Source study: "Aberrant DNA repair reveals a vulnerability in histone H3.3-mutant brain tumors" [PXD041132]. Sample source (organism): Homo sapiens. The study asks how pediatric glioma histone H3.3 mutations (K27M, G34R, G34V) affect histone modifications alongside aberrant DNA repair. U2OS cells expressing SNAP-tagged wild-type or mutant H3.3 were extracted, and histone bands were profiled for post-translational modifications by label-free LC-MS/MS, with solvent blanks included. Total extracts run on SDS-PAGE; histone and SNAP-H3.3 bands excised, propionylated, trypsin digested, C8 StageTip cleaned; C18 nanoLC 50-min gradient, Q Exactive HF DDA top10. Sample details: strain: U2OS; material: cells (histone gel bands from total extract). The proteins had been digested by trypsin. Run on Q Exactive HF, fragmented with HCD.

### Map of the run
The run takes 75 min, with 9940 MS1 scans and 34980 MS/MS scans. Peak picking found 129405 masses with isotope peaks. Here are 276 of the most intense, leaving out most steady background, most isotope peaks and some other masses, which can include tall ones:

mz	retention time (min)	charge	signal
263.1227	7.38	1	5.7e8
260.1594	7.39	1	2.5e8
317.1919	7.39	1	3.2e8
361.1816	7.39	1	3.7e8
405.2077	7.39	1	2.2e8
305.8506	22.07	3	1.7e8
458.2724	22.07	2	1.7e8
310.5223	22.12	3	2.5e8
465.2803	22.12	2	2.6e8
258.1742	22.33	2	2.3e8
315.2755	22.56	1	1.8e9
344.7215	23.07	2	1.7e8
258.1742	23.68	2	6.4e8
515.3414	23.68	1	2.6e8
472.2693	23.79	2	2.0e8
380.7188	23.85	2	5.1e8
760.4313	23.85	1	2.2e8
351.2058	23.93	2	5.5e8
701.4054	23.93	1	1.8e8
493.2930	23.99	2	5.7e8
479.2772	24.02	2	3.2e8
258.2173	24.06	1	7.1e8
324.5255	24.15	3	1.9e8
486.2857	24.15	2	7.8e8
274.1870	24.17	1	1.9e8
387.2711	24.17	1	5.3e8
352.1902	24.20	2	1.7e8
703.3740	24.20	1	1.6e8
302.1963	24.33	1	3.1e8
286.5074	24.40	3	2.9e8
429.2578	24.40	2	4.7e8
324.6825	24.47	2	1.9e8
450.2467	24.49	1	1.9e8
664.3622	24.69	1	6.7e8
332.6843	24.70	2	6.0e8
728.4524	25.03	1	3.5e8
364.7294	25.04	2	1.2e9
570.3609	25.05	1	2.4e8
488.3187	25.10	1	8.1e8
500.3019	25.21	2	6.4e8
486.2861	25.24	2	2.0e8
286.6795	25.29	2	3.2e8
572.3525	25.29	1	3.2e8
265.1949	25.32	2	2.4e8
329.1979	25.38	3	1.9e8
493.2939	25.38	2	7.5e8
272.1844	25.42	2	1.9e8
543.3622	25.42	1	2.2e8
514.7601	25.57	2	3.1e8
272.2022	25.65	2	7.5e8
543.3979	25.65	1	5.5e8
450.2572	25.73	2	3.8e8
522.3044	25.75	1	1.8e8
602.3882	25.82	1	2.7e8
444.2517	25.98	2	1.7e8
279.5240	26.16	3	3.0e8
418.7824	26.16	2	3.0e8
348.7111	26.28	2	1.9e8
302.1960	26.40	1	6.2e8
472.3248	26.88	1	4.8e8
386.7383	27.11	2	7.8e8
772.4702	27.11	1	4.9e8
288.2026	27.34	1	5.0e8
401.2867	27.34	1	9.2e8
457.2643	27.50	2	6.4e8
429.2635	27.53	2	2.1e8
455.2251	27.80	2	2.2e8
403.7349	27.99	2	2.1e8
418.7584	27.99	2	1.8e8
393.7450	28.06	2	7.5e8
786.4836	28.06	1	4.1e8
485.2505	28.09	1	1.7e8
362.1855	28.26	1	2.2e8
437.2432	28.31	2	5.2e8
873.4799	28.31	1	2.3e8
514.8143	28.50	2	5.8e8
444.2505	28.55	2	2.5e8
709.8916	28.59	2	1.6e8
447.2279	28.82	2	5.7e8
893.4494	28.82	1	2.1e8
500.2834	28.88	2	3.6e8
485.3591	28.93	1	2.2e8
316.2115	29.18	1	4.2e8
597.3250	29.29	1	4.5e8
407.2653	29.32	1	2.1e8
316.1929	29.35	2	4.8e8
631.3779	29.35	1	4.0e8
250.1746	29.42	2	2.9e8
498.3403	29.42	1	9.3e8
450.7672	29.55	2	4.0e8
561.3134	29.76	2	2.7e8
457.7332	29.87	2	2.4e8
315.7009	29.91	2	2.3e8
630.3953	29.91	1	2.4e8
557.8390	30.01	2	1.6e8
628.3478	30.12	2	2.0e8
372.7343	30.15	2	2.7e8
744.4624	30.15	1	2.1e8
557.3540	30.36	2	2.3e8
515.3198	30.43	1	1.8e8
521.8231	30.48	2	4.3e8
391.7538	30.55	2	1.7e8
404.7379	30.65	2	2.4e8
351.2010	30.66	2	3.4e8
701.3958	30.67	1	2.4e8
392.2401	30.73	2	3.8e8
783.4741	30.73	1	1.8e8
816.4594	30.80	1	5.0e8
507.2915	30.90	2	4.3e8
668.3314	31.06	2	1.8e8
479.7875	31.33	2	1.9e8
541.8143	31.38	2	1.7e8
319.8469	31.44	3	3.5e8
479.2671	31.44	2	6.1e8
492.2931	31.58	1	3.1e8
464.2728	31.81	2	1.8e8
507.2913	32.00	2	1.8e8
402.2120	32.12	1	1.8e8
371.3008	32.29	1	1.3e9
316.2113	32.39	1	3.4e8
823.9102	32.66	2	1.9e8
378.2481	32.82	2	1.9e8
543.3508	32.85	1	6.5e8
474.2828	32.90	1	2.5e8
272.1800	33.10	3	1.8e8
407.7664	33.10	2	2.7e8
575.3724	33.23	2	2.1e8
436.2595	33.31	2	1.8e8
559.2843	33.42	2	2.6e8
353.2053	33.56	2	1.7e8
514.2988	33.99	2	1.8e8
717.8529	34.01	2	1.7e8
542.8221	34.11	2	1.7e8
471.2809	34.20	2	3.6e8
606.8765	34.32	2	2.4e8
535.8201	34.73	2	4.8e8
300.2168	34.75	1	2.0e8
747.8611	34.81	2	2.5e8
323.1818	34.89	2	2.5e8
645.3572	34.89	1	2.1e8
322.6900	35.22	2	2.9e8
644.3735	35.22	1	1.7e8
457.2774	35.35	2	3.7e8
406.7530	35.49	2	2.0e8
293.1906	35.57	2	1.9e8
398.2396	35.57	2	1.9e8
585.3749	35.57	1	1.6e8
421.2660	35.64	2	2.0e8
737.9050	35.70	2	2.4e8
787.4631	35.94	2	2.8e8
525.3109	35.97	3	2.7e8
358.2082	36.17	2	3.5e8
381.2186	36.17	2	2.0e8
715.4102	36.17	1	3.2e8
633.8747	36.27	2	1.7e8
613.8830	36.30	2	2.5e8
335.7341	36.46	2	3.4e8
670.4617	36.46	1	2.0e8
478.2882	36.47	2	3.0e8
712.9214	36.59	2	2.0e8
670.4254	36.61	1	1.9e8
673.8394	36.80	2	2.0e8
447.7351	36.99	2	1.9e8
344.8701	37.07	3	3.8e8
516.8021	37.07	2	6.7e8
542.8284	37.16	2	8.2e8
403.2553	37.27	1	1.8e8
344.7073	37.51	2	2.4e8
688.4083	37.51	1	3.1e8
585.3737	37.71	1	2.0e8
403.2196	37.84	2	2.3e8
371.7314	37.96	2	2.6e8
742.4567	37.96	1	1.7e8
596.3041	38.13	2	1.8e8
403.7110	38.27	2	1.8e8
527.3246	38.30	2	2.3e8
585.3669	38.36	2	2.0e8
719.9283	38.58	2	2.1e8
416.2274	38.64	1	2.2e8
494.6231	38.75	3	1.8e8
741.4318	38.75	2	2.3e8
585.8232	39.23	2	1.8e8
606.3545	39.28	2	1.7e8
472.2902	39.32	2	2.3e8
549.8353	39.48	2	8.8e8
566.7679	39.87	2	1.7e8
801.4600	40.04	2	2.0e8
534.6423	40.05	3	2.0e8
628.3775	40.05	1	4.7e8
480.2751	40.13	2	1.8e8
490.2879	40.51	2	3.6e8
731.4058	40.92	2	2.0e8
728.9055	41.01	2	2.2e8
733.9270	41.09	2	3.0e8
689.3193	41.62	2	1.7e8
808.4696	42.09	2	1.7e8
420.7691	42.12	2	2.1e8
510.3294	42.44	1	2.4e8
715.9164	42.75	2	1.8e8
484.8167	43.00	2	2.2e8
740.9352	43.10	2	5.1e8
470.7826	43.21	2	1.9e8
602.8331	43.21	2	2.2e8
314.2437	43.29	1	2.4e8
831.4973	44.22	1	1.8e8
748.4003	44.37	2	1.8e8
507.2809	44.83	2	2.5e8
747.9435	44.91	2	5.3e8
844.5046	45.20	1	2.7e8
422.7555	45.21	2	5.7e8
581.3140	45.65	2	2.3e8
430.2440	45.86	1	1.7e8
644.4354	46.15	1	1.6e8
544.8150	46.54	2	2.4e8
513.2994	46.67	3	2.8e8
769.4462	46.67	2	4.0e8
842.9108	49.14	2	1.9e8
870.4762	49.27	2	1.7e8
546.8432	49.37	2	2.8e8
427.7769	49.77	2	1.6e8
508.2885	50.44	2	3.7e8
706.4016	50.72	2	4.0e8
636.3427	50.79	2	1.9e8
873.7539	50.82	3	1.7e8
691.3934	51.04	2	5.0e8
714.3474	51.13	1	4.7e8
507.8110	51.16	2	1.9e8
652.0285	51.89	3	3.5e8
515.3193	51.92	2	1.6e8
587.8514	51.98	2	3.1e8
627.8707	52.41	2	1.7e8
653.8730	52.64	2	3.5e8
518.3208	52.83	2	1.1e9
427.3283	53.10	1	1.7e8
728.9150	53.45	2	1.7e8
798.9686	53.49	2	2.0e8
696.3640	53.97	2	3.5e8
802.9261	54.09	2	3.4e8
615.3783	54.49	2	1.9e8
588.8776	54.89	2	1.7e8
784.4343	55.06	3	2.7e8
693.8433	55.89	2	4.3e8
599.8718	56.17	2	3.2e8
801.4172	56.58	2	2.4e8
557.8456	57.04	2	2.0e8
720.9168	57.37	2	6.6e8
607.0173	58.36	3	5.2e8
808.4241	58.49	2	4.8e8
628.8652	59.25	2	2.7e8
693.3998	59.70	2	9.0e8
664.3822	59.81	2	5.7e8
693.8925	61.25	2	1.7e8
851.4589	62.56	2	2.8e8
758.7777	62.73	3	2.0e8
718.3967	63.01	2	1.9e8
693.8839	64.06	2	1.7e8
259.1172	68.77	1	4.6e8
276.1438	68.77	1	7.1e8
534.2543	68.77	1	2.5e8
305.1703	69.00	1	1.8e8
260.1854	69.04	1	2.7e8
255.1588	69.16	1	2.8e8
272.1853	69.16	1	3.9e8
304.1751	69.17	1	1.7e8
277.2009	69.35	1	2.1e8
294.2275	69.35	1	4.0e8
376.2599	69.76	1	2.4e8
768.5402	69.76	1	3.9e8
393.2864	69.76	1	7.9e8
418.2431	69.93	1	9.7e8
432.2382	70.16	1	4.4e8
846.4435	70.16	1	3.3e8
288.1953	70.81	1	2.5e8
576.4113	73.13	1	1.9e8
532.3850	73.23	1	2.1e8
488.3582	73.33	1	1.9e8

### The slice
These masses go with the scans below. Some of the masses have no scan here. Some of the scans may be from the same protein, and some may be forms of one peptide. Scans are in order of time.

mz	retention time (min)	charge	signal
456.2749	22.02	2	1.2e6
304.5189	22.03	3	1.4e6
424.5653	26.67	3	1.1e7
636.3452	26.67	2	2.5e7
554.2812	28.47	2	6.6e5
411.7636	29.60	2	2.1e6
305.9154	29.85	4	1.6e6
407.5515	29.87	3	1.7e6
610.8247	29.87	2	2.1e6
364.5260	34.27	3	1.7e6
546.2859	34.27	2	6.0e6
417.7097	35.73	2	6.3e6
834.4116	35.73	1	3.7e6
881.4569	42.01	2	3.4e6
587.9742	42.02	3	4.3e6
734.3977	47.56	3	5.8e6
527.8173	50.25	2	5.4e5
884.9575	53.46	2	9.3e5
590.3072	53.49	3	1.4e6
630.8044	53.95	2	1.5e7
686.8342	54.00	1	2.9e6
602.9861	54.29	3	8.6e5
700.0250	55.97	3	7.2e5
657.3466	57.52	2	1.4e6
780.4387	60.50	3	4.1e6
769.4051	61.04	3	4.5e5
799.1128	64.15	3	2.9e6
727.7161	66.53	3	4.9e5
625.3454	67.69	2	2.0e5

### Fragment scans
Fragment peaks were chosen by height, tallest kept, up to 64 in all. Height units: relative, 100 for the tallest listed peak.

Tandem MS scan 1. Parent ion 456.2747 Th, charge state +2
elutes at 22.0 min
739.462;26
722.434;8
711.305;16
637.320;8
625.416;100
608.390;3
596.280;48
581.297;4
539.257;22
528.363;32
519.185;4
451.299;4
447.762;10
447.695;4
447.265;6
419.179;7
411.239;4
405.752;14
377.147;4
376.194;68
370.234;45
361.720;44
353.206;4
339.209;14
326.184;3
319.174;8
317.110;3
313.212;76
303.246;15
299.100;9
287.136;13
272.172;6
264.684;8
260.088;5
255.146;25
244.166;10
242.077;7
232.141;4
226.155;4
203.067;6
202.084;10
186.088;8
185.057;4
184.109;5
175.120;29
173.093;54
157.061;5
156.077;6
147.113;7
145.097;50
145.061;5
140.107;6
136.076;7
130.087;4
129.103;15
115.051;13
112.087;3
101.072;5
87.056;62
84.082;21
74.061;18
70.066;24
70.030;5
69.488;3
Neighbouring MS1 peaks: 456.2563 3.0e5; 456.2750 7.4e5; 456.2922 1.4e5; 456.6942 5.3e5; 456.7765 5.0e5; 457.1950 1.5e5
Assignments: 70.066 = immonium P, 74.061 = a1, 84.082 = immonium K-NH3, 87.056 = immonium N, 112.087 = immonium R-NH3, 145.097 = a2, 173.093 = b2, 175.120 = y1, 186.088 = int AN, 226.155 = int PK, 264.684 = y4++, 287.136 = b3, 313.212 = y5++, 361.720 = y6-NH3++, 370.234 = y6++, 405.752 = y7++, 447.762 = parent-NH3++, 528.363 = y4, 608.390 = y5-NH3, 625.416 = y5, 722.434 = y6-NH3, 739.462 = y6
Putative peptide: TANPPKKR [probable, 95%]
From: Serine/threonine-protein phosphatase PP1-beta catalytic subunit (PPP1CB, P62140)

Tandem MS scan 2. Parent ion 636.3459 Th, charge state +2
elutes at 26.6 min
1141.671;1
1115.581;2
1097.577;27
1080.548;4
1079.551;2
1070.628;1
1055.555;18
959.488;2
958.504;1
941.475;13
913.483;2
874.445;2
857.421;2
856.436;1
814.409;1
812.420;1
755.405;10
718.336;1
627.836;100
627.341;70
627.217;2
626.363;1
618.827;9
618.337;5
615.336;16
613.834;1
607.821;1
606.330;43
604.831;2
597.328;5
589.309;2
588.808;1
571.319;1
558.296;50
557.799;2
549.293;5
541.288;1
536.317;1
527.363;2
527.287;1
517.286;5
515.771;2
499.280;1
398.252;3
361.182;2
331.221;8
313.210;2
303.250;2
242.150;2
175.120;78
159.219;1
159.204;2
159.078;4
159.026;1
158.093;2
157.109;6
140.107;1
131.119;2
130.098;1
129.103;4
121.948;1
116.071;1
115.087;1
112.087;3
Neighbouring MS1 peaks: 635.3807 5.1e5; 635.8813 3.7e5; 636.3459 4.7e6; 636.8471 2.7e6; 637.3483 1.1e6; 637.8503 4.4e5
Assignments: 112.087 = immonium R-NH3, 157.109 = y1-H2O, 158.093 = y1-NH3, 175.120 = y1, 242.150 = b2, 313.210 = y2-H2O, 331.221 = y2, 398.252 = b3, 499.280 = y4-H2O, 515.771 = y8++, 517.286 = y4, 527.287 = b4, 549.293 = b9++, 626.363 = b5, 627.341 = parent-H2O++, 627.836 = parent-NH3++, 755.405 = b6, 812.420 = b7, 856.436 = y7-H2O, 857.421 = y7-NH3, 874.445 = y7, 913.483 = a8, 941.475 = b8, 1079.551 = b9-H2O, 1080.548 = b9-NH3, 1097.577 = b9
Putative peptide: LQREVEGERR [secure, 99%]
From: Isoform 2 of Tropomyosin alpha-3 chain (TPM3, P06753-2) (or a close relative)

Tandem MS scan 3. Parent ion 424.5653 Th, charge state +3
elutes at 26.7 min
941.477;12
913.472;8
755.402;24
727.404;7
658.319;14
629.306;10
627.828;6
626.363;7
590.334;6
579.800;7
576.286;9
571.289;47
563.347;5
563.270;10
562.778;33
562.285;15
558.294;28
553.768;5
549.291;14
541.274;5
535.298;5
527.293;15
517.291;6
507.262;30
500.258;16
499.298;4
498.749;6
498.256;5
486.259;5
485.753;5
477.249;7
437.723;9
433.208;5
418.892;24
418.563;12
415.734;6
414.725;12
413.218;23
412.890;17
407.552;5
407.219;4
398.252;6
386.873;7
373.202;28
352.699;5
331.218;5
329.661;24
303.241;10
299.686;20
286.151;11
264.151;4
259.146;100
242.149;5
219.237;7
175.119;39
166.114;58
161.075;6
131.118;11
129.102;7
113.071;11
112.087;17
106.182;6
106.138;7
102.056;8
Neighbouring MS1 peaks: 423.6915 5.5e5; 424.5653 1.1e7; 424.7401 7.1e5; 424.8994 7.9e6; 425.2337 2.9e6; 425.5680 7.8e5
Same neutral mass as scan 2, at another charge and at about the same time. The peaks in common include scan 2's b4, b5, b6, b8, b9++, y1, y2 and y4.
Assignments: 102.056 = immonium E, 112.087 = immonium R-NH3, 166.114 = y2++, 175.119 = y1, 242.149 = b2, 259.146 = y4++, 264.151 = b4++, 286.151 = int RE, 331.218 = y2, 373.202 = y6++, 386.873 = y9+++, 398.252 = b3, 418.563 = parent-H2O+++, 418.892 = parent-NH3+++, 437.723 = y7++, 499.298 = a4, 500.258 = y4-NH3, 507.262 = y8-NH3++, 517.291 = y4, 527.293 = b4, 549.291 = b9++, 571.289 = y9-NH3++, 579.800 = y9++, 626.363 = b5, 629.306 = y5-NH3, 755.402 = b6, 913.472 = a8, 941.477 = b8
Putative peptide: LQREVEGERR [secure, 99%]
From: Isoform 2 of Tropomyosin alpha-3 chain (TPM3, P06753-2) (or a close relative)

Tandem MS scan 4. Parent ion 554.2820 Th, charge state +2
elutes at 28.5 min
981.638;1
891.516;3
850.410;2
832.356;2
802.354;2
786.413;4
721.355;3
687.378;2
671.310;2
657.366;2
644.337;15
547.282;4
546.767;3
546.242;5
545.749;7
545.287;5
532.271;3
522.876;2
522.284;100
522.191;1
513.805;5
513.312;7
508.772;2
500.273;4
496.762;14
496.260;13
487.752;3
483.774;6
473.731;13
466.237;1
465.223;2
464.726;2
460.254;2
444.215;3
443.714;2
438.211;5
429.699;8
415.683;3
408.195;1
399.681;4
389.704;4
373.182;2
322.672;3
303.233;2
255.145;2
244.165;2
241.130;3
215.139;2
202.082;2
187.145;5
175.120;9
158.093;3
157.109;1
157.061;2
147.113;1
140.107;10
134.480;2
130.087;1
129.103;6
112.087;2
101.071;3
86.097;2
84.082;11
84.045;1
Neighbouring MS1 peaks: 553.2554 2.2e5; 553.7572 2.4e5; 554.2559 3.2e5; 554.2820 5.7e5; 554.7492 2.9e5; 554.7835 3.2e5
Assignments: 84.045 = immonium E-H2O, 86.097 = immonium L/I, 112.087 = immonium R-NH3, 157.109 = y1-H2O, 158.093 = y1-NH3, 175.120 = y1, 241.130 = b2-NH3, 444.215 = b4, 522.284 = parent-CH4SO++, 545.287 = parent-H2O++, 657.366 = y7-CH4SO, 721.355 = y7, 786.413 = y8-CH4SO, 850.410 = y8
Putative peptide: TREGALSM[Oxidation]AR [probable, 90%]
From: MYG1 exonuclease (MYG1, Q9HB07)

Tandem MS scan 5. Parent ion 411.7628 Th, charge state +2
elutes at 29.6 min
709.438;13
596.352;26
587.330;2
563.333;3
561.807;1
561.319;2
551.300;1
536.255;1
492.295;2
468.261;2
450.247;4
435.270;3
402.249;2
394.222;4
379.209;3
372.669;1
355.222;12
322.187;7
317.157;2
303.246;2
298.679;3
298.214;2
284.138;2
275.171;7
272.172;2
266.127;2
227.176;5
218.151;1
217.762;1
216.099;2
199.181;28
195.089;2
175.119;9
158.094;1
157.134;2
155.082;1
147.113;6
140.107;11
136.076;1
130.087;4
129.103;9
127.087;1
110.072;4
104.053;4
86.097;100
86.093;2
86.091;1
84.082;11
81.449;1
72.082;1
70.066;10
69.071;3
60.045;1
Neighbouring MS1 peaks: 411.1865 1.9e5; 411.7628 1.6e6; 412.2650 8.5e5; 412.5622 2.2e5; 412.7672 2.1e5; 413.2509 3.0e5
Assignments: 84.082 = immonium K-NH3, 86.097 = immonium L/I, 110.072 = immonium H, 129.103 = y1-H2O, 130.087 = y1-NH3, 147.113 = y1, 195.089 = int HG, 199.181 = a2, 218.151 = y2, 227.176 = b2, 266.127 = int HGA, 275.171 = y3, 298.214 = int LK[Propionyl], 298.679 = y5++, 322.187 = int K[Propionyl]H, 355.222 = y6++, 379.209 = int K[Propionyl]HG, 394.222 = y4-H2O, 435.270 = int LK[Propionyl]H, 450.247 = int K[Propionyl]HGA, 492.295 = int LK[Propionyl]HG, 596.352 = y5, 709.438 = y6
Putative peptide: ILK[Propionyl]HGAK [favoured, 75%]
From: Myosin regulatory light chain 12B (MYL12B, O14950) (or a close relative), if the peptide is right

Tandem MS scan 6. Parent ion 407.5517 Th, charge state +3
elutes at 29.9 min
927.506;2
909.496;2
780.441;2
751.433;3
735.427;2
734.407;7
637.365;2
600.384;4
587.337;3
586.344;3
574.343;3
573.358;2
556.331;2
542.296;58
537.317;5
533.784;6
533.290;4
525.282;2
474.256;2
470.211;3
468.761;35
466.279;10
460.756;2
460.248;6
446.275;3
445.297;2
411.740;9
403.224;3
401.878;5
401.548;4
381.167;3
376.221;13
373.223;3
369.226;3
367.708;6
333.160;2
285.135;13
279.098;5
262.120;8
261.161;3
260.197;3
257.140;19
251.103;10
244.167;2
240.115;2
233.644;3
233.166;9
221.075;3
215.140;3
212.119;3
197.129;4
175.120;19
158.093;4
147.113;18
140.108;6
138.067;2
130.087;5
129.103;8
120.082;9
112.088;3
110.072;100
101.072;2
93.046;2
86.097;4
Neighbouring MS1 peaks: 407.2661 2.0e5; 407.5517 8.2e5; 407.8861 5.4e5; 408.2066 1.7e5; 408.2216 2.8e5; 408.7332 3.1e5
Assignments: 110.072 = immonium H, 112.088 = immonium R-NH3, 120.082 = immonium F, 158.093 = y1-NH3, 175.120 = y1, 257.140 = a2, 262.120 = int FN, 285.135 = b2, 333.160 = int FNA, 367.708 = y6-NH3++, 376.221 = y6++, 381.167 = b3-H2O, 401.548 = parent-H2O+++, 401.878 = parent-NH3+++, 403.224 = y7-NH3++, 411.740 = y7++, 460.248 = y8-NH3++, 468.761 = y8++, 470.211 = b4, 533.290 = y9-H2O++, 533.784 = y9-NH3++, 542.296 = y9++, 734.407 = y6-NH3, 751.433 = y6
Putative peptide: HFNAPSHVRR [secure, 99%]
From: Ribosomal protein uL24-like (RPL26L1, Q9UNX3)

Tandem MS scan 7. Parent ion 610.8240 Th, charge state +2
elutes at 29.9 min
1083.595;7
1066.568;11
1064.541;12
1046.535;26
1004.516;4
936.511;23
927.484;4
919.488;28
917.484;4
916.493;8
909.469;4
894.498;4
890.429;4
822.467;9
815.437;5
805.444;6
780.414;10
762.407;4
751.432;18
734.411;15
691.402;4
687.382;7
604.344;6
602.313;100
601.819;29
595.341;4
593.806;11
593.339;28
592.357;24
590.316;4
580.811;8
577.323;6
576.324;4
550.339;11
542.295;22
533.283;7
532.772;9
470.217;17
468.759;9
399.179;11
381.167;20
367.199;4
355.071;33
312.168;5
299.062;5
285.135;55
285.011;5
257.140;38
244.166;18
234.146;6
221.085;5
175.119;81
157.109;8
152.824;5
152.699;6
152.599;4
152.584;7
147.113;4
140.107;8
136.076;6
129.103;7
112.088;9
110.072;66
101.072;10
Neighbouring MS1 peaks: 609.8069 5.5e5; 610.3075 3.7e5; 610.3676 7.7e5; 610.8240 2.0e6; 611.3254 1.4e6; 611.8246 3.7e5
Same neutral mass as scan 6, in a different charge state and at about the same time. Recurring here: scan 6's b2, b4, y1, y6, y8++ and y9++.
Assignments: 110.072 = immonium H, 112.088 = immonium R-NH3, 157.109 = y1-H2O, 175.119 = y1, 257.140 = a2, 285.135 = b2, 381.167 = b3-H2O, 399.179 = b3, 468.759 = y8++, 470.217 = b4, 533.283 = y9-H2O++, 542.295 = y9++, 577.323 = int PSHVR, 601.819 = parent-H2O++, 602.313 = parent-NH3++, 734.411 = y6-NH3, 751.432 = y6, 805.444 = y7-NH3, 822.467 = y7, 890.429 = b8, 919.488 = y8-NH3, 936.511 = y8, 1046.535 = b9, 1066.568 = y9-NH3, 1083.595 = y9
Putative peptide: HFNAPSHVRR [secure, 99%]
From: Ribosomal protein uL24-like (RPL26L1, Q9UNX3)

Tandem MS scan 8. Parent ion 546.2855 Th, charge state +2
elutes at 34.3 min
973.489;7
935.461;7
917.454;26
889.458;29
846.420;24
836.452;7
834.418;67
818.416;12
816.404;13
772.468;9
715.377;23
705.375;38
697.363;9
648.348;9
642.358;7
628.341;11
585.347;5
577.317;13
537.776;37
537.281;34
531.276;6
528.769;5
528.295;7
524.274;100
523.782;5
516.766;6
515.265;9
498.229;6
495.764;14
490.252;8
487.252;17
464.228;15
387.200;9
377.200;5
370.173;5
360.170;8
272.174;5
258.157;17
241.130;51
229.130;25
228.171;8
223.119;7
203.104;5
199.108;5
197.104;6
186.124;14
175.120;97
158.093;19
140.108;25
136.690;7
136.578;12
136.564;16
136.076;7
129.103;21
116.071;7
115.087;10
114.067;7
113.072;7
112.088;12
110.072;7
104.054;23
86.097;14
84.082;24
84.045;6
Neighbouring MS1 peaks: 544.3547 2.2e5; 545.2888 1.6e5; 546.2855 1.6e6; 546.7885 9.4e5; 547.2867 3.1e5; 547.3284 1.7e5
Relative to scan 4, this peptide measures about 15.99 Da lighter. The peaks in common include scan 4's y1. Moved by the same mass: scan 4's y7 to 705.375, y8 to 834.418.
Assignments: 84.045 = immonium E-H2O, 86.097 = immonium L/I, 104.054 = immonium M, 112.088 = immonium R-NH3, 158.093 = y1-NH3, 175.120 = y1, 229.130 = y2-NH3, 241.130 = b2-NH3, 258.157 = b2, 360.170 = y3-NH3, 370.173 = b3-NH3, 377.200 = y3, 387.200 = b3, 464.228 = y4, 487.252 = y9-NH3++, 495.764 = y9++, 498.229 = b5-NH3, 515.265 = b5, 537.281 = parent-H2O++, 537.776 = parent-NH3++, 577.317 = y5, 628.341 = b6, 648.348 = y6, 697.363 = b7-H2O, 705.375 = y7, 715.377 = b7, 816.404 = y8-H2O, 834.418 = y8, 846.420 = b8, 889.458 = a9, 917.454 = b9, 973.489 = y9-NH3
Putative peptide: TREGALSMAR [secure, 99%]
From: MYG1 exonuclease (MYG1, Q9HB07)

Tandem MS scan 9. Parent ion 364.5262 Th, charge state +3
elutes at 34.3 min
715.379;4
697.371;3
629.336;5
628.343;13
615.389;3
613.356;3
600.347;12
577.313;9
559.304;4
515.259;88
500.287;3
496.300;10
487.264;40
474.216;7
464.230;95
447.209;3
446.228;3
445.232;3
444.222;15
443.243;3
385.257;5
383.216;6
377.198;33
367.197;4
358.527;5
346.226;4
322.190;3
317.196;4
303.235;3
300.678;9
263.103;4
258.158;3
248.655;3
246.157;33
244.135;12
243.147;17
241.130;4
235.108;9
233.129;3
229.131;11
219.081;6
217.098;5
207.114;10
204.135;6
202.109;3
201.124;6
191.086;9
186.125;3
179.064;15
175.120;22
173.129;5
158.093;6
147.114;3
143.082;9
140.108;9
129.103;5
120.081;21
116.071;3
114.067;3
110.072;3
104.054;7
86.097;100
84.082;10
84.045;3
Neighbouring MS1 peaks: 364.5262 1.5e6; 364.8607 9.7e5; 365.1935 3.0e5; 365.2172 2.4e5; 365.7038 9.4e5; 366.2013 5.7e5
The same neutral mass as scan 8, in a different charge state and at about the same time. Recurring here: that scan's b2, b5, b6, b7, y1, y3, y4 and y5.
Assignments: 84.045 = immonium E-H2O, 86.097 = immonium L/I, 104.054 = immonium M, 158.093 = y1-NH3, 173.129 = int LS-CO, 175.120 = y1, 191.086 = int SM-CO, 201.124 = int LS, 219.081 = int SM, 229.131 = y2-NH3, 241.130 = b2-NH3, 246.157 = y2, 258.158 = b2, 358.527 = parent-H2O+++, 377.198 = y3, 444.222 = b4, 464.230 = y4, 487.264 = a5, 515.259 = b5, 559.304 = y5-H2O, 577.313 = y5, 600.347 = a6, 628.343 = b6, 697.371 = b7-H2O, 715.379 = b7
Putative peptide: TREGALSMAR [secure, 99%]
From: MYG1 exonuclease (MYG1, Q9HB07)

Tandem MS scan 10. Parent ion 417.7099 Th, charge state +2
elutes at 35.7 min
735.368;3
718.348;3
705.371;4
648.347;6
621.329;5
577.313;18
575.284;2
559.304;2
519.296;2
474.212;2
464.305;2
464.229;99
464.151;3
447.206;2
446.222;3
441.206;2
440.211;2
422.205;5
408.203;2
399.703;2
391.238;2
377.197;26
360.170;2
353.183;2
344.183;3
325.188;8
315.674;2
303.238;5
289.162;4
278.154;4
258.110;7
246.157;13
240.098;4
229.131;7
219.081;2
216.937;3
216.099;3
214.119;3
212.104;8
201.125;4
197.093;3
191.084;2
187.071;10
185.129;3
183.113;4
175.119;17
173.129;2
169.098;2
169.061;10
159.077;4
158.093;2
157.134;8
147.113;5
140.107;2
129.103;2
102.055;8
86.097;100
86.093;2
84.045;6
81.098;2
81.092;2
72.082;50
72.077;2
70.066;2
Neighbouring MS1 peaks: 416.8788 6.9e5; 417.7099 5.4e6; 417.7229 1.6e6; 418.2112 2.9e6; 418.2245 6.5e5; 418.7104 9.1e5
Relative to scan 8, this peptide measures about 257.15 Da lighter. The peaks in common include scan 8's y1, y3, y4, y5, y6 and y7. Moved by the same mass: that scan's b5 to 258.110 (b3 here).
Assignments: 84.045 = immonium E-H2O, 86.097 = immonium L/I, 102.055 = a1, 157.134 = int AL-CO, 158.093 = y1-NH3, 159.077 = a2, 169.061 = b2-H2O, 173.129 = int LS-CO, 175.119 = y1, 183.113 = int LS-H2O, 185.129 = int AL, 187.071 = b2, 191.084 = int SM-CO, 201.125 = int LS, 219.081 = int SM, 229.131 = y2-NH3, 240.098 = b3-H2O, 246.157 = y2, 258.110 = b3, 289.162 = y5++, 315.674 = y6-H2O++, 344.183 = y7-H2O++, 360.170 = y3-NH3, 377.197 = y3, 440.211 = b5-H2O, 446.222 = y4-H2O, 447.206 = y4-NH3, 464.229 = y4, 559.304 = y5-H2O, 577.313 = y5, 648.347 = y6, 705.371 = y7
Putative peptide: EGALSMAR [secure, 99%]
From: MYG1 exonuclease (MYG1, Q9HB07)

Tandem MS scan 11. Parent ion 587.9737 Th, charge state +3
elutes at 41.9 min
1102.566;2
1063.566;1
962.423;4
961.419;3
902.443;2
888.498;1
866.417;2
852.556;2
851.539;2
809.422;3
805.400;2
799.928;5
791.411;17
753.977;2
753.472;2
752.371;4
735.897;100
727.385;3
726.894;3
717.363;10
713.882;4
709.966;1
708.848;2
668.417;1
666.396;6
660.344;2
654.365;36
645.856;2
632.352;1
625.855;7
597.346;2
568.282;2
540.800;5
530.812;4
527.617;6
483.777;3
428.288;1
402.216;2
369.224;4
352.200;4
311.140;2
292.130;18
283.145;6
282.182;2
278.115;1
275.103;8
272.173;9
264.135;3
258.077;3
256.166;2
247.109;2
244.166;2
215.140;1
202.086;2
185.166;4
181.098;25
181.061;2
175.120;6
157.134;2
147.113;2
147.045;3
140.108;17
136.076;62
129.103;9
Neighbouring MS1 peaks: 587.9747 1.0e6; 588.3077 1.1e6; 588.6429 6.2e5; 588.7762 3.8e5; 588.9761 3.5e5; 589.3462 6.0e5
Assignments: 136.076 = immonium Y, 175.120 = y1, 264.135 = a2, 272.173 = y2, 275.103 = b2-NH3, 278.115 = int YGG, 292.130 = b2, 352.200 = y3-NH3, 369.224 = y3, 483.777 = y9++, 540.800 = y10++, 597.346 = y11++, 625.855 = y12++, 645.856 = y13-NH3++, 654.365 = y13++, 666.396 = y6, 726.894 = y14-H2O++, 727.385 = y14-NH3++, 735.897 = y14++, 791.411 = y15-NH3++, 799.928 = y15++, 1063.566 = y10-NH3
Putative peptide: YQYGGLNSGRPVTPPR [secure, 99%]
From: Serine/threonine-protein phosphatase PP1-beta catalytic subunit (PPP1CB, P62140)

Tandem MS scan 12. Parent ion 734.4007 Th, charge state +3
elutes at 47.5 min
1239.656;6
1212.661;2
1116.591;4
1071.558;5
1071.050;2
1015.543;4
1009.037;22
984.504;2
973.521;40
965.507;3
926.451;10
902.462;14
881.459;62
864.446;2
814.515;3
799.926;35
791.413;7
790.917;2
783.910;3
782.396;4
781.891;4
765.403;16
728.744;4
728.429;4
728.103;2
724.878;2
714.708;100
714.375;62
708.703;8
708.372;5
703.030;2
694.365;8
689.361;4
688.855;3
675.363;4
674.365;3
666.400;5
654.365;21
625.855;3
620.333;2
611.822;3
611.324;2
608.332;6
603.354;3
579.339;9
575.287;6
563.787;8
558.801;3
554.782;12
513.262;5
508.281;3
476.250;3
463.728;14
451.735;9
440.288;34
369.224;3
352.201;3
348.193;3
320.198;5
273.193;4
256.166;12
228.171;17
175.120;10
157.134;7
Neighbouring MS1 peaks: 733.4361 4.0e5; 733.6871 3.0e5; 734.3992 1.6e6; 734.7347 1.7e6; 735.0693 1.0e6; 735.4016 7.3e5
Compared with scan 11, the neutral mass is about 439.28 Da heavier. Shared peaks include scan 11's y1, y3, y6, y12++, y13++ and y15++.
Assignments: 157.134 = a1, 175.120 = y1, 228.171 = a2, 256.166 = b2, 320.198 = int K[Propionyl]Y-CO, 348.193 = int K[Propionyl]Y, 352.201 = y3-NH3, 369.224 = y3, 440.288 = b3, 476.250 = b7++, 603.354 = b4, 625.855 = y12++, 654.365 = y13++, 666.400 = y6, 790.917 = y15-H2O++, 791.413 = y15-NH3++, 799.926 = y15++, 881.459 = y16++, 973.521 = y17++, 1009.037 = y18++
Putative peptide: K[Propionyl]AK[Propionyl]YQYGGLNSGRPVTPPR [probable, 90%]
From: Serine/threonine-protein phosphatase PP1-beta catalytic subunit (PPP1CB, P62140)

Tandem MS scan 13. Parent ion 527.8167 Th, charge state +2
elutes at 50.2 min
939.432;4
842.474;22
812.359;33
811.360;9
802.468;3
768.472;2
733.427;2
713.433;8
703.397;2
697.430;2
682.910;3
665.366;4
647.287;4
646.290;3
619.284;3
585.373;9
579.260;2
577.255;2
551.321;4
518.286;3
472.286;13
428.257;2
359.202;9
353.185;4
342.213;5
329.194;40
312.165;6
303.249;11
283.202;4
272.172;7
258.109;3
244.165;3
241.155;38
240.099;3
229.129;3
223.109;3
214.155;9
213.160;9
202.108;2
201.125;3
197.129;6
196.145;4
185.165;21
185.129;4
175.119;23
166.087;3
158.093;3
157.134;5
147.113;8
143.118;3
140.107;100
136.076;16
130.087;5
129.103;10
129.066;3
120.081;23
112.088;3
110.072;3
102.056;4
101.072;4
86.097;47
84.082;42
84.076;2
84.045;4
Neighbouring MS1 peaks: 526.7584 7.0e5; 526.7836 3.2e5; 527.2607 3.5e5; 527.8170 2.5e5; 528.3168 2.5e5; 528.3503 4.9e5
Assignments: 84.045 = immonium E-H2O, 86.097 = immonium L/I, 101.072 = immonium Q, 102.056 = immonium E, 112.088 = immonium R-NH3, 158.093 = y1-NH3, 175.119 = y1, 185.165 = a2, 213.160 = b2, 272.172 = y2, 359.202 = y3, 472.286 = y4, 585.373 = y5, 713.433 = y6, 842.474 = y7
Putative peptide: LVEQLLSPR [secure, 99%]
From: Isoform 2 of Septin-5 (SEPTIN5, Q99719-2)

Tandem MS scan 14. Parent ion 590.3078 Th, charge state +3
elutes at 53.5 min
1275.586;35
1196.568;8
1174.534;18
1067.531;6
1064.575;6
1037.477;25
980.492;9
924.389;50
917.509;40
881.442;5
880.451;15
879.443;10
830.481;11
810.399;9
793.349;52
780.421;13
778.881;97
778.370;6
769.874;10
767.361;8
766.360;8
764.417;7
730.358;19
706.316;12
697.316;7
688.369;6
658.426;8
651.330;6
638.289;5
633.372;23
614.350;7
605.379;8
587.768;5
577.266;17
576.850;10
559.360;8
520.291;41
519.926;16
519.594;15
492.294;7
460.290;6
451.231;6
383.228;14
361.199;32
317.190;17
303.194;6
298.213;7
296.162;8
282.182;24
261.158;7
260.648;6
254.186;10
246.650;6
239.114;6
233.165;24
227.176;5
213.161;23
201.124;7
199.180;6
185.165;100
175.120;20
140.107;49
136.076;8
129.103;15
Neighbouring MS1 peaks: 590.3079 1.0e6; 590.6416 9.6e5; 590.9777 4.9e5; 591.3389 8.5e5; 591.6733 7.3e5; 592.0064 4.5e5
Assignments: 175.120 = y1, 185.165 = a2, 213.161 = b2, 239.114 = int TH, 254.186 = int PK[Propionyl]-CO, 282.182 = int PK[Propionyl], 361.199 = y2, 383.228 = int PK[Propionyl]T, 519.594 = y12+++, 519.926 = y12+++ iso1, 520.291 = int PK[Propionyl]TH, 587.768 = y9++, 633.372 = int PK[Propionyl]THL, 638.289 = y10++, 706.316 = y5, 730.358 = y11++, 764.417 = int PK[Propionyl]THLM, 769.874 = y12-H2O++, 778.881 = y12++, 793.349 = y6, 924.389 = y7, 1037.477 = y8, 1174.534 = y9, 1275.586 = y10
Putative peptide: LVPK[Propionyl]THLMSESEWR [probable, 90%]
From: Cyclin-dependent kinases regulatory subunit 1 (CKS1B, P61024)

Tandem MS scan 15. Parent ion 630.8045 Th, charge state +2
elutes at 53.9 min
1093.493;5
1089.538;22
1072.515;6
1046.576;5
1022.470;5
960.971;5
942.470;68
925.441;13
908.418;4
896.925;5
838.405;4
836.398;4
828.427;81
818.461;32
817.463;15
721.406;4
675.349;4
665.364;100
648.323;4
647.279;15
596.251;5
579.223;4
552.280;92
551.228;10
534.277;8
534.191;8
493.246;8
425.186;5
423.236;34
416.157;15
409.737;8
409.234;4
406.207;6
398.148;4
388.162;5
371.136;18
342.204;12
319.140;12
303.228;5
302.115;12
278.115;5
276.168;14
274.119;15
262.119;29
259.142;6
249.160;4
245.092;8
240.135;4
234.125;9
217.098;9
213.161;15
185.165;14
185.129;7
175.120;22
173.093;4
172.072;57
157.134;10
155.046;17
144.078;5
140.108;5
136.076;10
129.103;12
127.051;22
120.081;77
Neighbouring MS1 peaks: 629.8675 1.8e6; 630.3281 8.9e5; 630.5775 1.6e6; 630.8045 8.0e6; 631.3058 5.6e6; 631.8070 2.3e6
Assignments: 120.081 = immonium F, 136.076 = immonium Y, 144.078 = a2, 155.046 = b2-NH3, 172.072 = b2, 175.120 = y1, 234.125 = int NF-CO, 259.142 = y2-NH3, 262.119 = int NF, 276.168 = y2, 278.115 = int NY, 302.115 = b3-NH3, 319.140 = b3, 406.207 = y3-NH3, 416.157 = b4-NH3, 423.236 = y3, 425.186 = int FNY, 552.280 = y4, 579.223 = b5-NH3, 596.251 = b5, 665.364 = y5, 828.427 = y6, 925.441 = y7-NH3, 942.470 = y7, 1072.515 = y8-NH3, 1089.538 = y8
Putative peptide: GNFNYIEFTR [secure, 99%]
From: Myosin regulatory light chain 12B (MYL12B, O14950) (or a close relative)

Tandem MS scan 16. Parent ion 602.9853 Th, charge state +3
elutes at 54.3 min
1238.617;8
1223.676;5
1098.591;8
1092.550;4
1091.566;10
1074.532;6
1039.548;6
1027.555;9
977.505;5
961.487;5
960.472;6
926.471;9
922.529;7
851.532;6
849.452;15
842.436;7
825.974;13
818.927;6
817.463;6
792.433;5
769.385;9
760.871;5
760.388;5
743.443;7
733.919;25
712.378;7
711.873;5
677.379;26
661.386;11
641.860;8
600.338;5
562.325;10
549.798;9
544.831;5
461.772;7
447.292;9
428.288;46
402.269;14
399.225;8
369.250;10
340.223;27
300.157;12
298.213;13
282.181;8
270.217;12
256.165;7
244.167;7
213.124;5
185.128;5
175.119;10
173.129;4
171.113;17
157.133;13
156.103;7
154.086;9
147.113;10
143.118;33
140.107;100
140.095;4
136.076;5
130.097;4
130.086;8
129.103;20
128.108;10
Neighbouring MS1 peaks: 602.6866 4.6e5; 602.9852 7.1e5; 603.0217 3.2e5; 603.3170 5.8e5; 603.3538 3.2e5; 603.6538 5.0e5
Assignments: 129.103 = y1-H2O, 130.086 = y1-NH3, 143.118 = a2, 147.113 = y1, 171.113 = b2, 399.225 = int VDK[Propionyl], 447.292 = y4, 562.325 = y5, 661.386 = y6, 711.873 = y12++, 712.378 = y12++ iso1, 760.388 = y13-H2O++, 760.871 = y13-NH3++, 769.385 = y13++, 792.433 = y7, 818.927 = y14++, 849.452 = y8, 960.472 = y9-NH3, 977.505 = y9, 1074.532 = y10-NH3, 1091.566 = y10, 1238.617 = y11
Putative peptide: GLVDK[Propionyl]FNQGMVDTAKK [probable, 90%]
From: Protein disulfide isomerase CRELD2 (CRELD2, Q6UXH1)

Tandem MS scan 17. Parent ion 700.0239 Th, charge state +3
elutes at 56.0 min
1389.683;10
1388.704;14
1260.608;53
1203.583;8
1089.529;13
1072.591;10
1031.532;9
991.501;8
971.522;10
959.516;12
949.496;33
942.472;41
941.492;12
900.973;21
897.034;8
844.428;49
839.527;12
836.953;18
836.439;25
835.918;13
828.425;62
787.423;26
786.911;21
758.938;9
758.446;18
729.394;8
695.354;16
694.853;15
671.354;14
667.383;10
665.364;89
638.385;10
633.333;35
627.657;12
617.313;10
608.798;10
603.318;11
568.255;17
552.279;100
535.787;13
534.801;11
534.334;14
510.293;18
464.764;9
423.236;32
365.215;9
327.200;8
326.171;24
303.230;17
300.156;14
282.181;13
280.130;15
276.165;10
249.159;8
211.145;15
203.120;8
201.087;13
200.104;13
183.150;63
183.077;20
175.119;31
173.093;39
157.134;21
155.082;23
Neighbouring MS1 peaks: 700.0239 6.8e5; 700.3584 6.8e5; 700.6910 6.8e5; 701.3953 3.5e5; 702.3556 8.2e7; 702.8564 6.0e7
Compared with scan 15, this peptide measures about 837.46 Da heavier. The peaks in common include scan 15's y1, y2, y3, y4, y5, y6, y7 and y8.
Assignments: 173.093 = a2, 175.119 = y1, 183.077 = b2-H2O, 183.150 = int PI-CO, 201.087 = b2, 211.145 = int PI, 276.165 = y2, 280.130 = b3-H2O, 282.181 = int API, 300.156 = int DK[Propionyl], 326.171 = int PID, 423.236 = y3, 510.293 = int PIDK[Propionyl], 552.279 = y4, 633.333 = y15+++, 638.385 = int PIDK[Propionyl]K, 665.364 = y5, 694.853 = y11++, 695.354 = y11++ iso1, 786.911 = y12++, 828.425 = y6, 835.918 = y13-NH3++, 844.428 = y13++, 900.973 = y14++, 942.472 = y7, 949.496 = y15++, 1089.529 = y8, 1203.583 = y9, 1260.608 = y10, 1388.704 = y11
Putative peptide: EAPIDK[Propionyl]KGNFNYIEFTR [probable, 90%]
From: Myosin regulatory light chain 12B (MYL12B, O14950) (or a close relative)

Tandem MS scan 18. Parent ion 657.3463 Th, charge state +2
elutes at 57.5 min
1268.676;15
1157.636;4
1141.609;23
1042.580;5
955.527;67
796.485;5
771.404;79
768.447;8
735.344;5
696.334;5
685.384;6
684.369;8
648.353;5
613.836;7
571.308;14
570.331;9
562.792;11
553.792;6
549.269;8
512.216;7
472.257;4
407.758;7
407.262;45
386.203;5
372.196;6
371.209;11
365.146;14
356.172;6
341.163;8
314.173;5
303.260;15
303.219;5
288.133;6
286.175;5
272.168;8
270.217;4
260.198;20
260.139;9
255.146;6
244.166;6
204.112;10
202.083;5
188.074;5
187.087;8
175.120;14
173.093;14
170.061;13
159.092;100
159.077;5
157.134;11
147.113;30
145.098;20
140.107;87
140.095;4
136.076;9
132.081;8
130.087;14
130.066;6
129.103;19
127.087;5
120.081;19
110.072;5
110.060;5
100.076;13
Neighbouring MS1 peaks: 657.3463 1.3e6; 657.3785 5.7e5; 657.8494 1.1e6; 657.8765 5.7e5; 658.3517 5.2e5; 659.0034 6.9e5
Assignments: 120.081 = immonium F, 129.103 = y1-H2O, 130.087 = y1-NH3, 136.076 = immonium Y, 145.098 = a2, 147.113 = y1, 159.092 = immonium W, 173.093 = b2, 202.083 = int SN, 260.139 = int TW-CO, 260.198 = y2, 288.133 = int TW, 341.163 = b3-H2O, 365.146 = int SNY, 371.209 = int WK[Propionyl], 386.203 = y6++, 407.262 = y3, 472.257 = int TWK[Propionyl], 512.216 = int SNYF, 549.269 = int K[Propionyl]SNY, 562.792 = y8-NH3++, 570.331 = y4, 571.308 = y8++, 648.353 = parent-H2O++, 684.369 = y5, 771.404 = y6, 955.527 = y7, 1141.609 = y8
Putative peptide: ATWK[Propionyl]SNYFLK [probable, 90%]
From: Large ribosomal subunit protein uL10 (RPLP0, P05388) (or a close relative)

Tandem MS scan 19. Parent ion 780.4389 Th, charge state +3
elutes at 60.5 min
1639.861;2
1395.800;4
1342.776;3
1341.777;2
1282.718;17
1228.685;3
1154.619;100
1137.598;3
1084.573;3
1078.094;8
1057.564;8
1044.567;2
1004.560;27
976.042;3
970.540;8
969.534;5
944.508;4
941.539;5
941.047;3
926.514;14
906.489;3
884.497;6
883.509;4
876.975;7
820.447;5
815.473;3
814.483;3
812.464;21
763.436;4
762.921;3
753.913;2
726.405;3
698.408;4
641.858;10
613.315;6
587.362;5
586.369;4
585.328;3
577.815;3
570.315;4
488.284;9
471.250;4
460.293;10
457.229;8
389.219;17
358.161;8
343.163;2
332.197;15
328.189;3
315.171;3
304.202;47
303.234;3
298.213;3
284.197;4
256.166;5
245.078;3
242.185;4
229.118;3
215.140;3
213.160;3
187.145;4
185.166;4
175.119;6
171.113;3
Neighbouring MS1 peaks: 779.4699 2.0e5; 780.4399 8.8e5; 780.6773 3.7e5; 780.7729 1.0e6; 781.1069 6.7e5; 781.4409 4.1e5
Assignments: 171.113 = int AV, 175.119 = y1, 185.166 = int VL-CO, 213.160 = int VL, 229.118 = int LD, 242.185 = int IK, 245.078 = int DE, 256.166 = int GVV, 304.202 = a2, 315.171 = b2-NH3, 328.189 = int VLD, 332.197 = b2, 343.163 = int PSSA, 358.161 = int LDE, 389.219 = b3, 457.229 = int VLDE, 460.293 = a4, 488.284 = b4, 577.815 = y11++, 586.369 = y5, 587.362 = b5, 641.858 = y12++, 698.408 = y13++, 753.913 = y14-H2O++, 762.921 = y14++, 812.464 = y7, 815.473 = b7, 820.447 = y15++, 876.975 = y16++, 883.509 = y8, 926.514 = y17++, 944.508 = b8, 970.540 = y9, 976.042 = y18++, 1004.560 = y19++, 1057.564 = y10, 1078.094 = y20++, 1137.598 = y11-NH3, 1154.619 = y11, 1282.718 = b11, 1395.800 = y13, 1639.861 = y15
Putative peptide: K[Propionyl]FGVVLDEIKPSSAPELQAVR [probable, 90%]
From: Coatomer subunit epsilon (COPE, O14579)

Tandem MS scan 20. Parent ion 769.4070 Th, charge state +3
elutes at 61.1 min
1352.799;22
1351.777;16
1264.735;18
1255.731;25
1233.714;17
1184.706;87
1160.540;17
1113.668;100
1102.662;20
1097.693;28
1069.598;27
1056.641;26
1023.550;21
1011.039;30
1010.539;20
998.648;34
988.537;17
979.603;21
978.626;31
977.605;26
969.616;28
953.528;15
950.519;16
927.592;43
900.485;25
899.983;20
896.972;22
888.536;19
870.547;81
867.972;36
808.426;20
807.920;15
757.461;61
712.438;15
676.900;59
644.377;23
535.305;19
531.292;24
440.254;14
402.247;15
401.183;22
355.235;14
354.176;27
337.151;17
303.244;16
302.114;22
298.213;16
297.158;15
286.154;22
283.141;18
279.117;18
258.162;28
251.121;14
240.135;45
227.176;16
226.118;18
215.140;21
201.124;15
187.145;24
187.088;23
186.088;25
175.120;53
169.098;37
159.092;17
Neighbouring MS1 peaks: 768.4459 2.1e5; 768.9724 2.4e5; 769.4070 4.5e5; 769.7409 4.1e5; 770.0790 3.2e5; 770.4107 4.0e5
Assignments: 159.092 = immonium W, 258.162 = a2, 286.154 = b2, 401.183 = b3, 867.972 = y15++, 888.536 = y7, 1010.539 = y18++, 1011.039 = y18++ iso1, 1102.662 = y9, 1233.714 = y10
Putative peptide: VWDAVSGDELMTLAHKHIVK[Propionyl] isolated at M+1 [outside chance, 30%]; alternatively VWDAVSGDELMTLAHK[Propionyl]HIVK isolated at M+1 [outside chance, 10%]
The doubt is over which residue is modified.
From: Serine-threonine kinase receptor-associated protein (STRAP, Q9Y3F4), if the peptide is right

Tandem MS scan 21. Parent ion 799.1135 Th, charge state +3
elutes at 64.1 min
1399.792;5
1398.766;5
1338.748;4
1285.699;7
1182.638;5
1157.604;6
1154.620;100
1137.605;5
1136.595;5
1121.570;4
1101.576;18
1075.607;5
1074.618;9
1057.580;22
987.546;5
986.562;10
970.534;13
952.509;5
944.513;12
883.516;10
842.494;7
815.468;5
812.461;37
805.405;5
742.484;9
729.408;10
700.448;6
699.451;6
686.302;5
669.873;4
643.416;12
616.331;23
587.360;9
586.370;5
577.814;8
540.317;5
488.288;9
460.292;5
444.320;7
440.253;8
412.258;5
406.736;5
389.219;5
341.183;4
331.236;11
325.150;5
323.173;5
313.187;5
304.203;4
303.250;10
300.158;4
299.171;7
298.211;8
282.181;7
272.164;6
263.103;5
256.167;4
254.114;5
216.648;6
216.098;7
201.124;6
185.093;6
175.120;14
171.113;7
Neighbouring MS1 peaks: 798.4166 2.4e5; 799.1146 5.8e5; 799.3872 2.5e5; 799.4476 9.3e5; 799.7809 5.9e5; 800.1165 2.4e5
Relative to scan 19, this peptide measures about 56.02 Da heavier. The peaks in common include that scan's b7, b8, y1, y5, y7, y9, y11 and y11++. Moved by the same mass, divided by the ion's charge: that scan's y12++ to 669.873.
Assignments: 171.113 = int AV, 175.120 = y1, 185.093 = int PS, 256.167 = int GVV, 282.181 = int K[Propionyl]P, 298.211 = int IK[Propionyl], 299.171 = int QAV, 304.203 = a2, 313.187 = int LQA, 389.219 = b3, 406.736 = y7++, 412.258 = int LQAV, 460.292 = a4, 488.288 = b4, 577.814 = y11++, 586.370 = y5, 587.360 = b5, 669.873 = y12++, 700.448 = b6, 812.461 = y7, 815.468 = b7, 944.513 = b8, 970.534 = y9, 1137.605 = y11-NH3, 1154.620 = y11
Putative peptide: K[Propionyl]FGVVLDEIK[Propionyl]PSSAPELQAVR [probable, 85%]; alternatively [Propionyl]-KFGVVLDEIK[Propionyl]PSSAPELQAVR [outside chance, 5%]
The doubt is over which residue is modified.
From: Coatomer subunit epsilon (COPE, O14579)

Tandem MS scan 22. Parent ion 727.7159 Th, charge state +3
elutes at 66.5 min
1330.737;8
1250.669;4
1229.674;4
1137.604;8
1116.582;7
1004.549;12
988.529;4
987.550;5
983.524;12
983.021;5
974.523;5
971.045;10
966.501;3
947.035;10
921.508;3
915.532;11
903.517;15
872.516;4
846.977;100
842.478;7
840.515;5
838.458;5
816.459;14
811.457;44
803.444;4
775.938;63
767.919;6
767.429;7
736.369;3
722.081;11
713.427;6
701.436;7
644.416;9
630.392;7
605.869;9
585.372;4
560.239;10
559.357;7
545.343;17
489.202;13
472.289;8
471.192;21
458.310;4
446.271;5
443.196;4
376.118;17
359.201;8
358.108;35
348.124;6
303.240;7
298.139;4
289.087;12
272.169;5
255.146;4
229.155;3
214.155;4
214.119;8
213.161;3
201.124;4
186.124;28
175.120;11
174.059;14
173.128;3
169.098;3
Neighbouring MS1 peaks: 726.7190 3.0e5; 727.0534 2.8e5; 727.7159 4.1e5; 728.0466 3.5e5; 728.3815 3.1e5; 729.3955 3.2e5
Compared with scan 13, this peptide measures about 1126.51 Da heavier. The peaks in common include scan 13's y1, y2, y3, y4, y5, y6 and y7.
Assignments: 169.098 = int AP, 173.128 = int SL-CO, 174.059 = b1, 175.120 = y1, 201.124 = int SL, 213.161 = int LV, 255.146 = y2-NH3, 272.169 = y2, 289.087 = b2, 348.124 = a3, 358.108 = b3-H2O, 359.201 = y3, 376.118 = b3, 471.192 = b4-H2O, 472.289 = y4, 489.202 = b4, 560.239 = b5, 585.372 = y5, 605.869 = y10++, 713.427 = y6, 767.429 = y13-NH3++, 775.938 = y13++, 811.457 = y14++, 838.458 = y15-NH3++, 842.478 = y7, 846.977 = y15++, 903.517 = y16++, 947.035 = y17++, 1004.549 = y18++
Putative peptide: [Acetyl]-MDSLAAPQDRLVEQLLSPR [secure, 99%]
From: Isoform 2 of Septin-5 (SEPTIN5, Q99719-2)

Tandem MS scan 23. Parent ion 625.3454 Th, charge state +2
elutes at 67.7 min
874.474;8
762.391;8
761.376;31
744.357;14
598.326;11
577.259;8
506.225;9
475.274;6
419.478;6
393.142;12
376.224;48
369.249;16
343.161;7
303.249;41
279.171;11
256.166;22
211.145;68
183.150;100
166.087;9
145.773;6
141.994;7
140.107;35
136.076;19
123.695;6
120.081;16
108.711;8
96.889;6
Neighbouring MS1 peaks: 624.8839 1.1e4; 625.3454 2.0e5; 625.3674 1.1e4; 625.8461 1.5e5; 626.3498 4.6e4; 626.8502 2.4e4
Assignments: 120.081 = immonium F, 136.076 = immonium Y, 166.087 = y1, 256.166 = b2, 279.171 = y2, 343.161 = int IDN, 369.249 = b3, 376.224 = y3, 393.142 = int DNY, 506.225 = int IDNY, 598.326 = b5, 744.357 = b6-NH3, 761.376 = b6, 874.474 = b7
Putative peptide: AK[Propionyl]IDNYIPIF [probable, 90%]
From: V-type proton ATPase subunit d 1 (ATP6V0D1, P61421)

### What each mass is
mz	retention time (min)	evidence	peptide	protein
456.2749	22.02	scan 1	TANPPKKR	PPP1CB
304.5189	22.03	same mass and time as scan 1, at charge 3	TANPPKKR	PPP1CB
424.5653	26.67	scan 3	LQREVEGERR	TPM3 (or a close relative)
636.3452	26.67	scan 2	LQREVEGERR	TPM3 (or a close relative)
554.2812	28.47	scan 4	TREGALSM[Oxidation]AR	MYG1
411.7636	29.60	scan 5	ILK[Propionyl]HGAK (uncertain)	MYL12B (or a close relative), if the peptide is right
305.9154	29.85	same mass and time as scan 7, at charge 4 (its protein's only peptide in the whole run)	HFNAPSHVRR	RPL26L1 (rests on one peptide)
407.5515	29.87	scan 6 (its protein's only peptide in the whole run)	HFNAPSHVRR	RPL26L1 (rests on one peptide)
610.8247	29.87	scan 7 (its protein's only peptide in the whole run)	HFNAPSHVRR	RPL26L1 (rests on one peptide)
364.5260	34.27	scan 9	TREGALSMAR	MYG1
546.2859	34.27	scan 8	TREGALSMAR	MYG1
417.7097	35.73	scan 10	EGALSMAR	MYG1
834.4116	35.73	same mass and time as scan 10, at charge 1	EGALSMAR	MYG1
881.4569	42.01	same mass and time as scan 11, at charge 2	YQYGGLNSGRPVTPPR	PPP1CB
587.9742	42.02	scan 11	YQYGGLNSGRPVTPPR	PPP1CB
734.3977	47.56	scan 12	K[Propionyl]AK[Propionyl]YQYGGLNSGRPVTPPR	PPP1CB
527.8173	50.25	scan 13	LVEQLLSPR	SEPTIN5
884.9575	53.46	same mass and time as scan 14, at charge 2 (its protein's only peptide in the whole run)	LVPK[Propionyl]THLMSESEWR	CKS1B (rests on one peptide)
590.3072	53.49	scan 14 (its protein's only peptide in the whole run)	LVPK[Propionyl]THLMSESEWR	CKS1B (rests on one peptide)
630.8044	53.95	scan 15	GNFNYIEFTR	MYL12B (or a close relative)
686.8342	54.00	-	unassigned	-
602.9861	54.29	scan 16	GLVDK[Propionyl]FNQGMVDTAKK	CRELD2
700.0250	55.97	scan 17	EAPIDK[Propionyl]KGNFNYIEFTR	MYL12B (or a close relative)
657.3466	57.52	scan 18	ATWK[Propionyl]SNYFLK	RPLP0 (or a close relative)
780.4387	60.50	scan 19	K[Propionyl]FGVVLDEIKPSSAPELQAVR	COPE
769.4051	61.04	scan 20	VWDAVSGDELMTLAHKHIVK[Propionyl] isolated at M+1 (only a guess)	STRAP, if the peptide is right
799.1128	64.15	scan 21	K[Propionyl]FGVVLDEIK[Propionyl]PSSAPELQAVR (site uncertain)	COPE
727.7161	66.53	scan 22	[Acetyl]-MDSLAAPQDRLVEQLLSPR	SEPTIN5
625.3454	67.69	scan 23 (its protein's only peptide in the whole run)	AK[Propionyl]IDNYIPIF	ATP6V0D1 (rests on one peptide)

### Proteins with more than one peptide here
- Scans 1, 11 and 12: 3 peptides of Serine/threonine-protein phosphatase PP1-beta catalytic subunit (PPP1CB, P62140). These scans cover residues 301-327 of its 327 residues.
- Scans 4, 8, 9 and 10: 2 peptides of MYG1 exonuclease (MYG1, Q9HB07). These scans cover residues 354-363 of its 376 residues.
- Scans 13 and 22: 2 peptides of Isoform 2 of Septin-5 (SEPTIN5, Q99719-2). These scans cover residues 1-19 of its 346 residues.
- Scans 15 and 17: 2 peptides of Myosin regulatory light chain 12B (MYL12B, O14950). These scans cover residues 145-161 of its 172 residues. Each could also come from a close relative. Scan 5 may belong here too.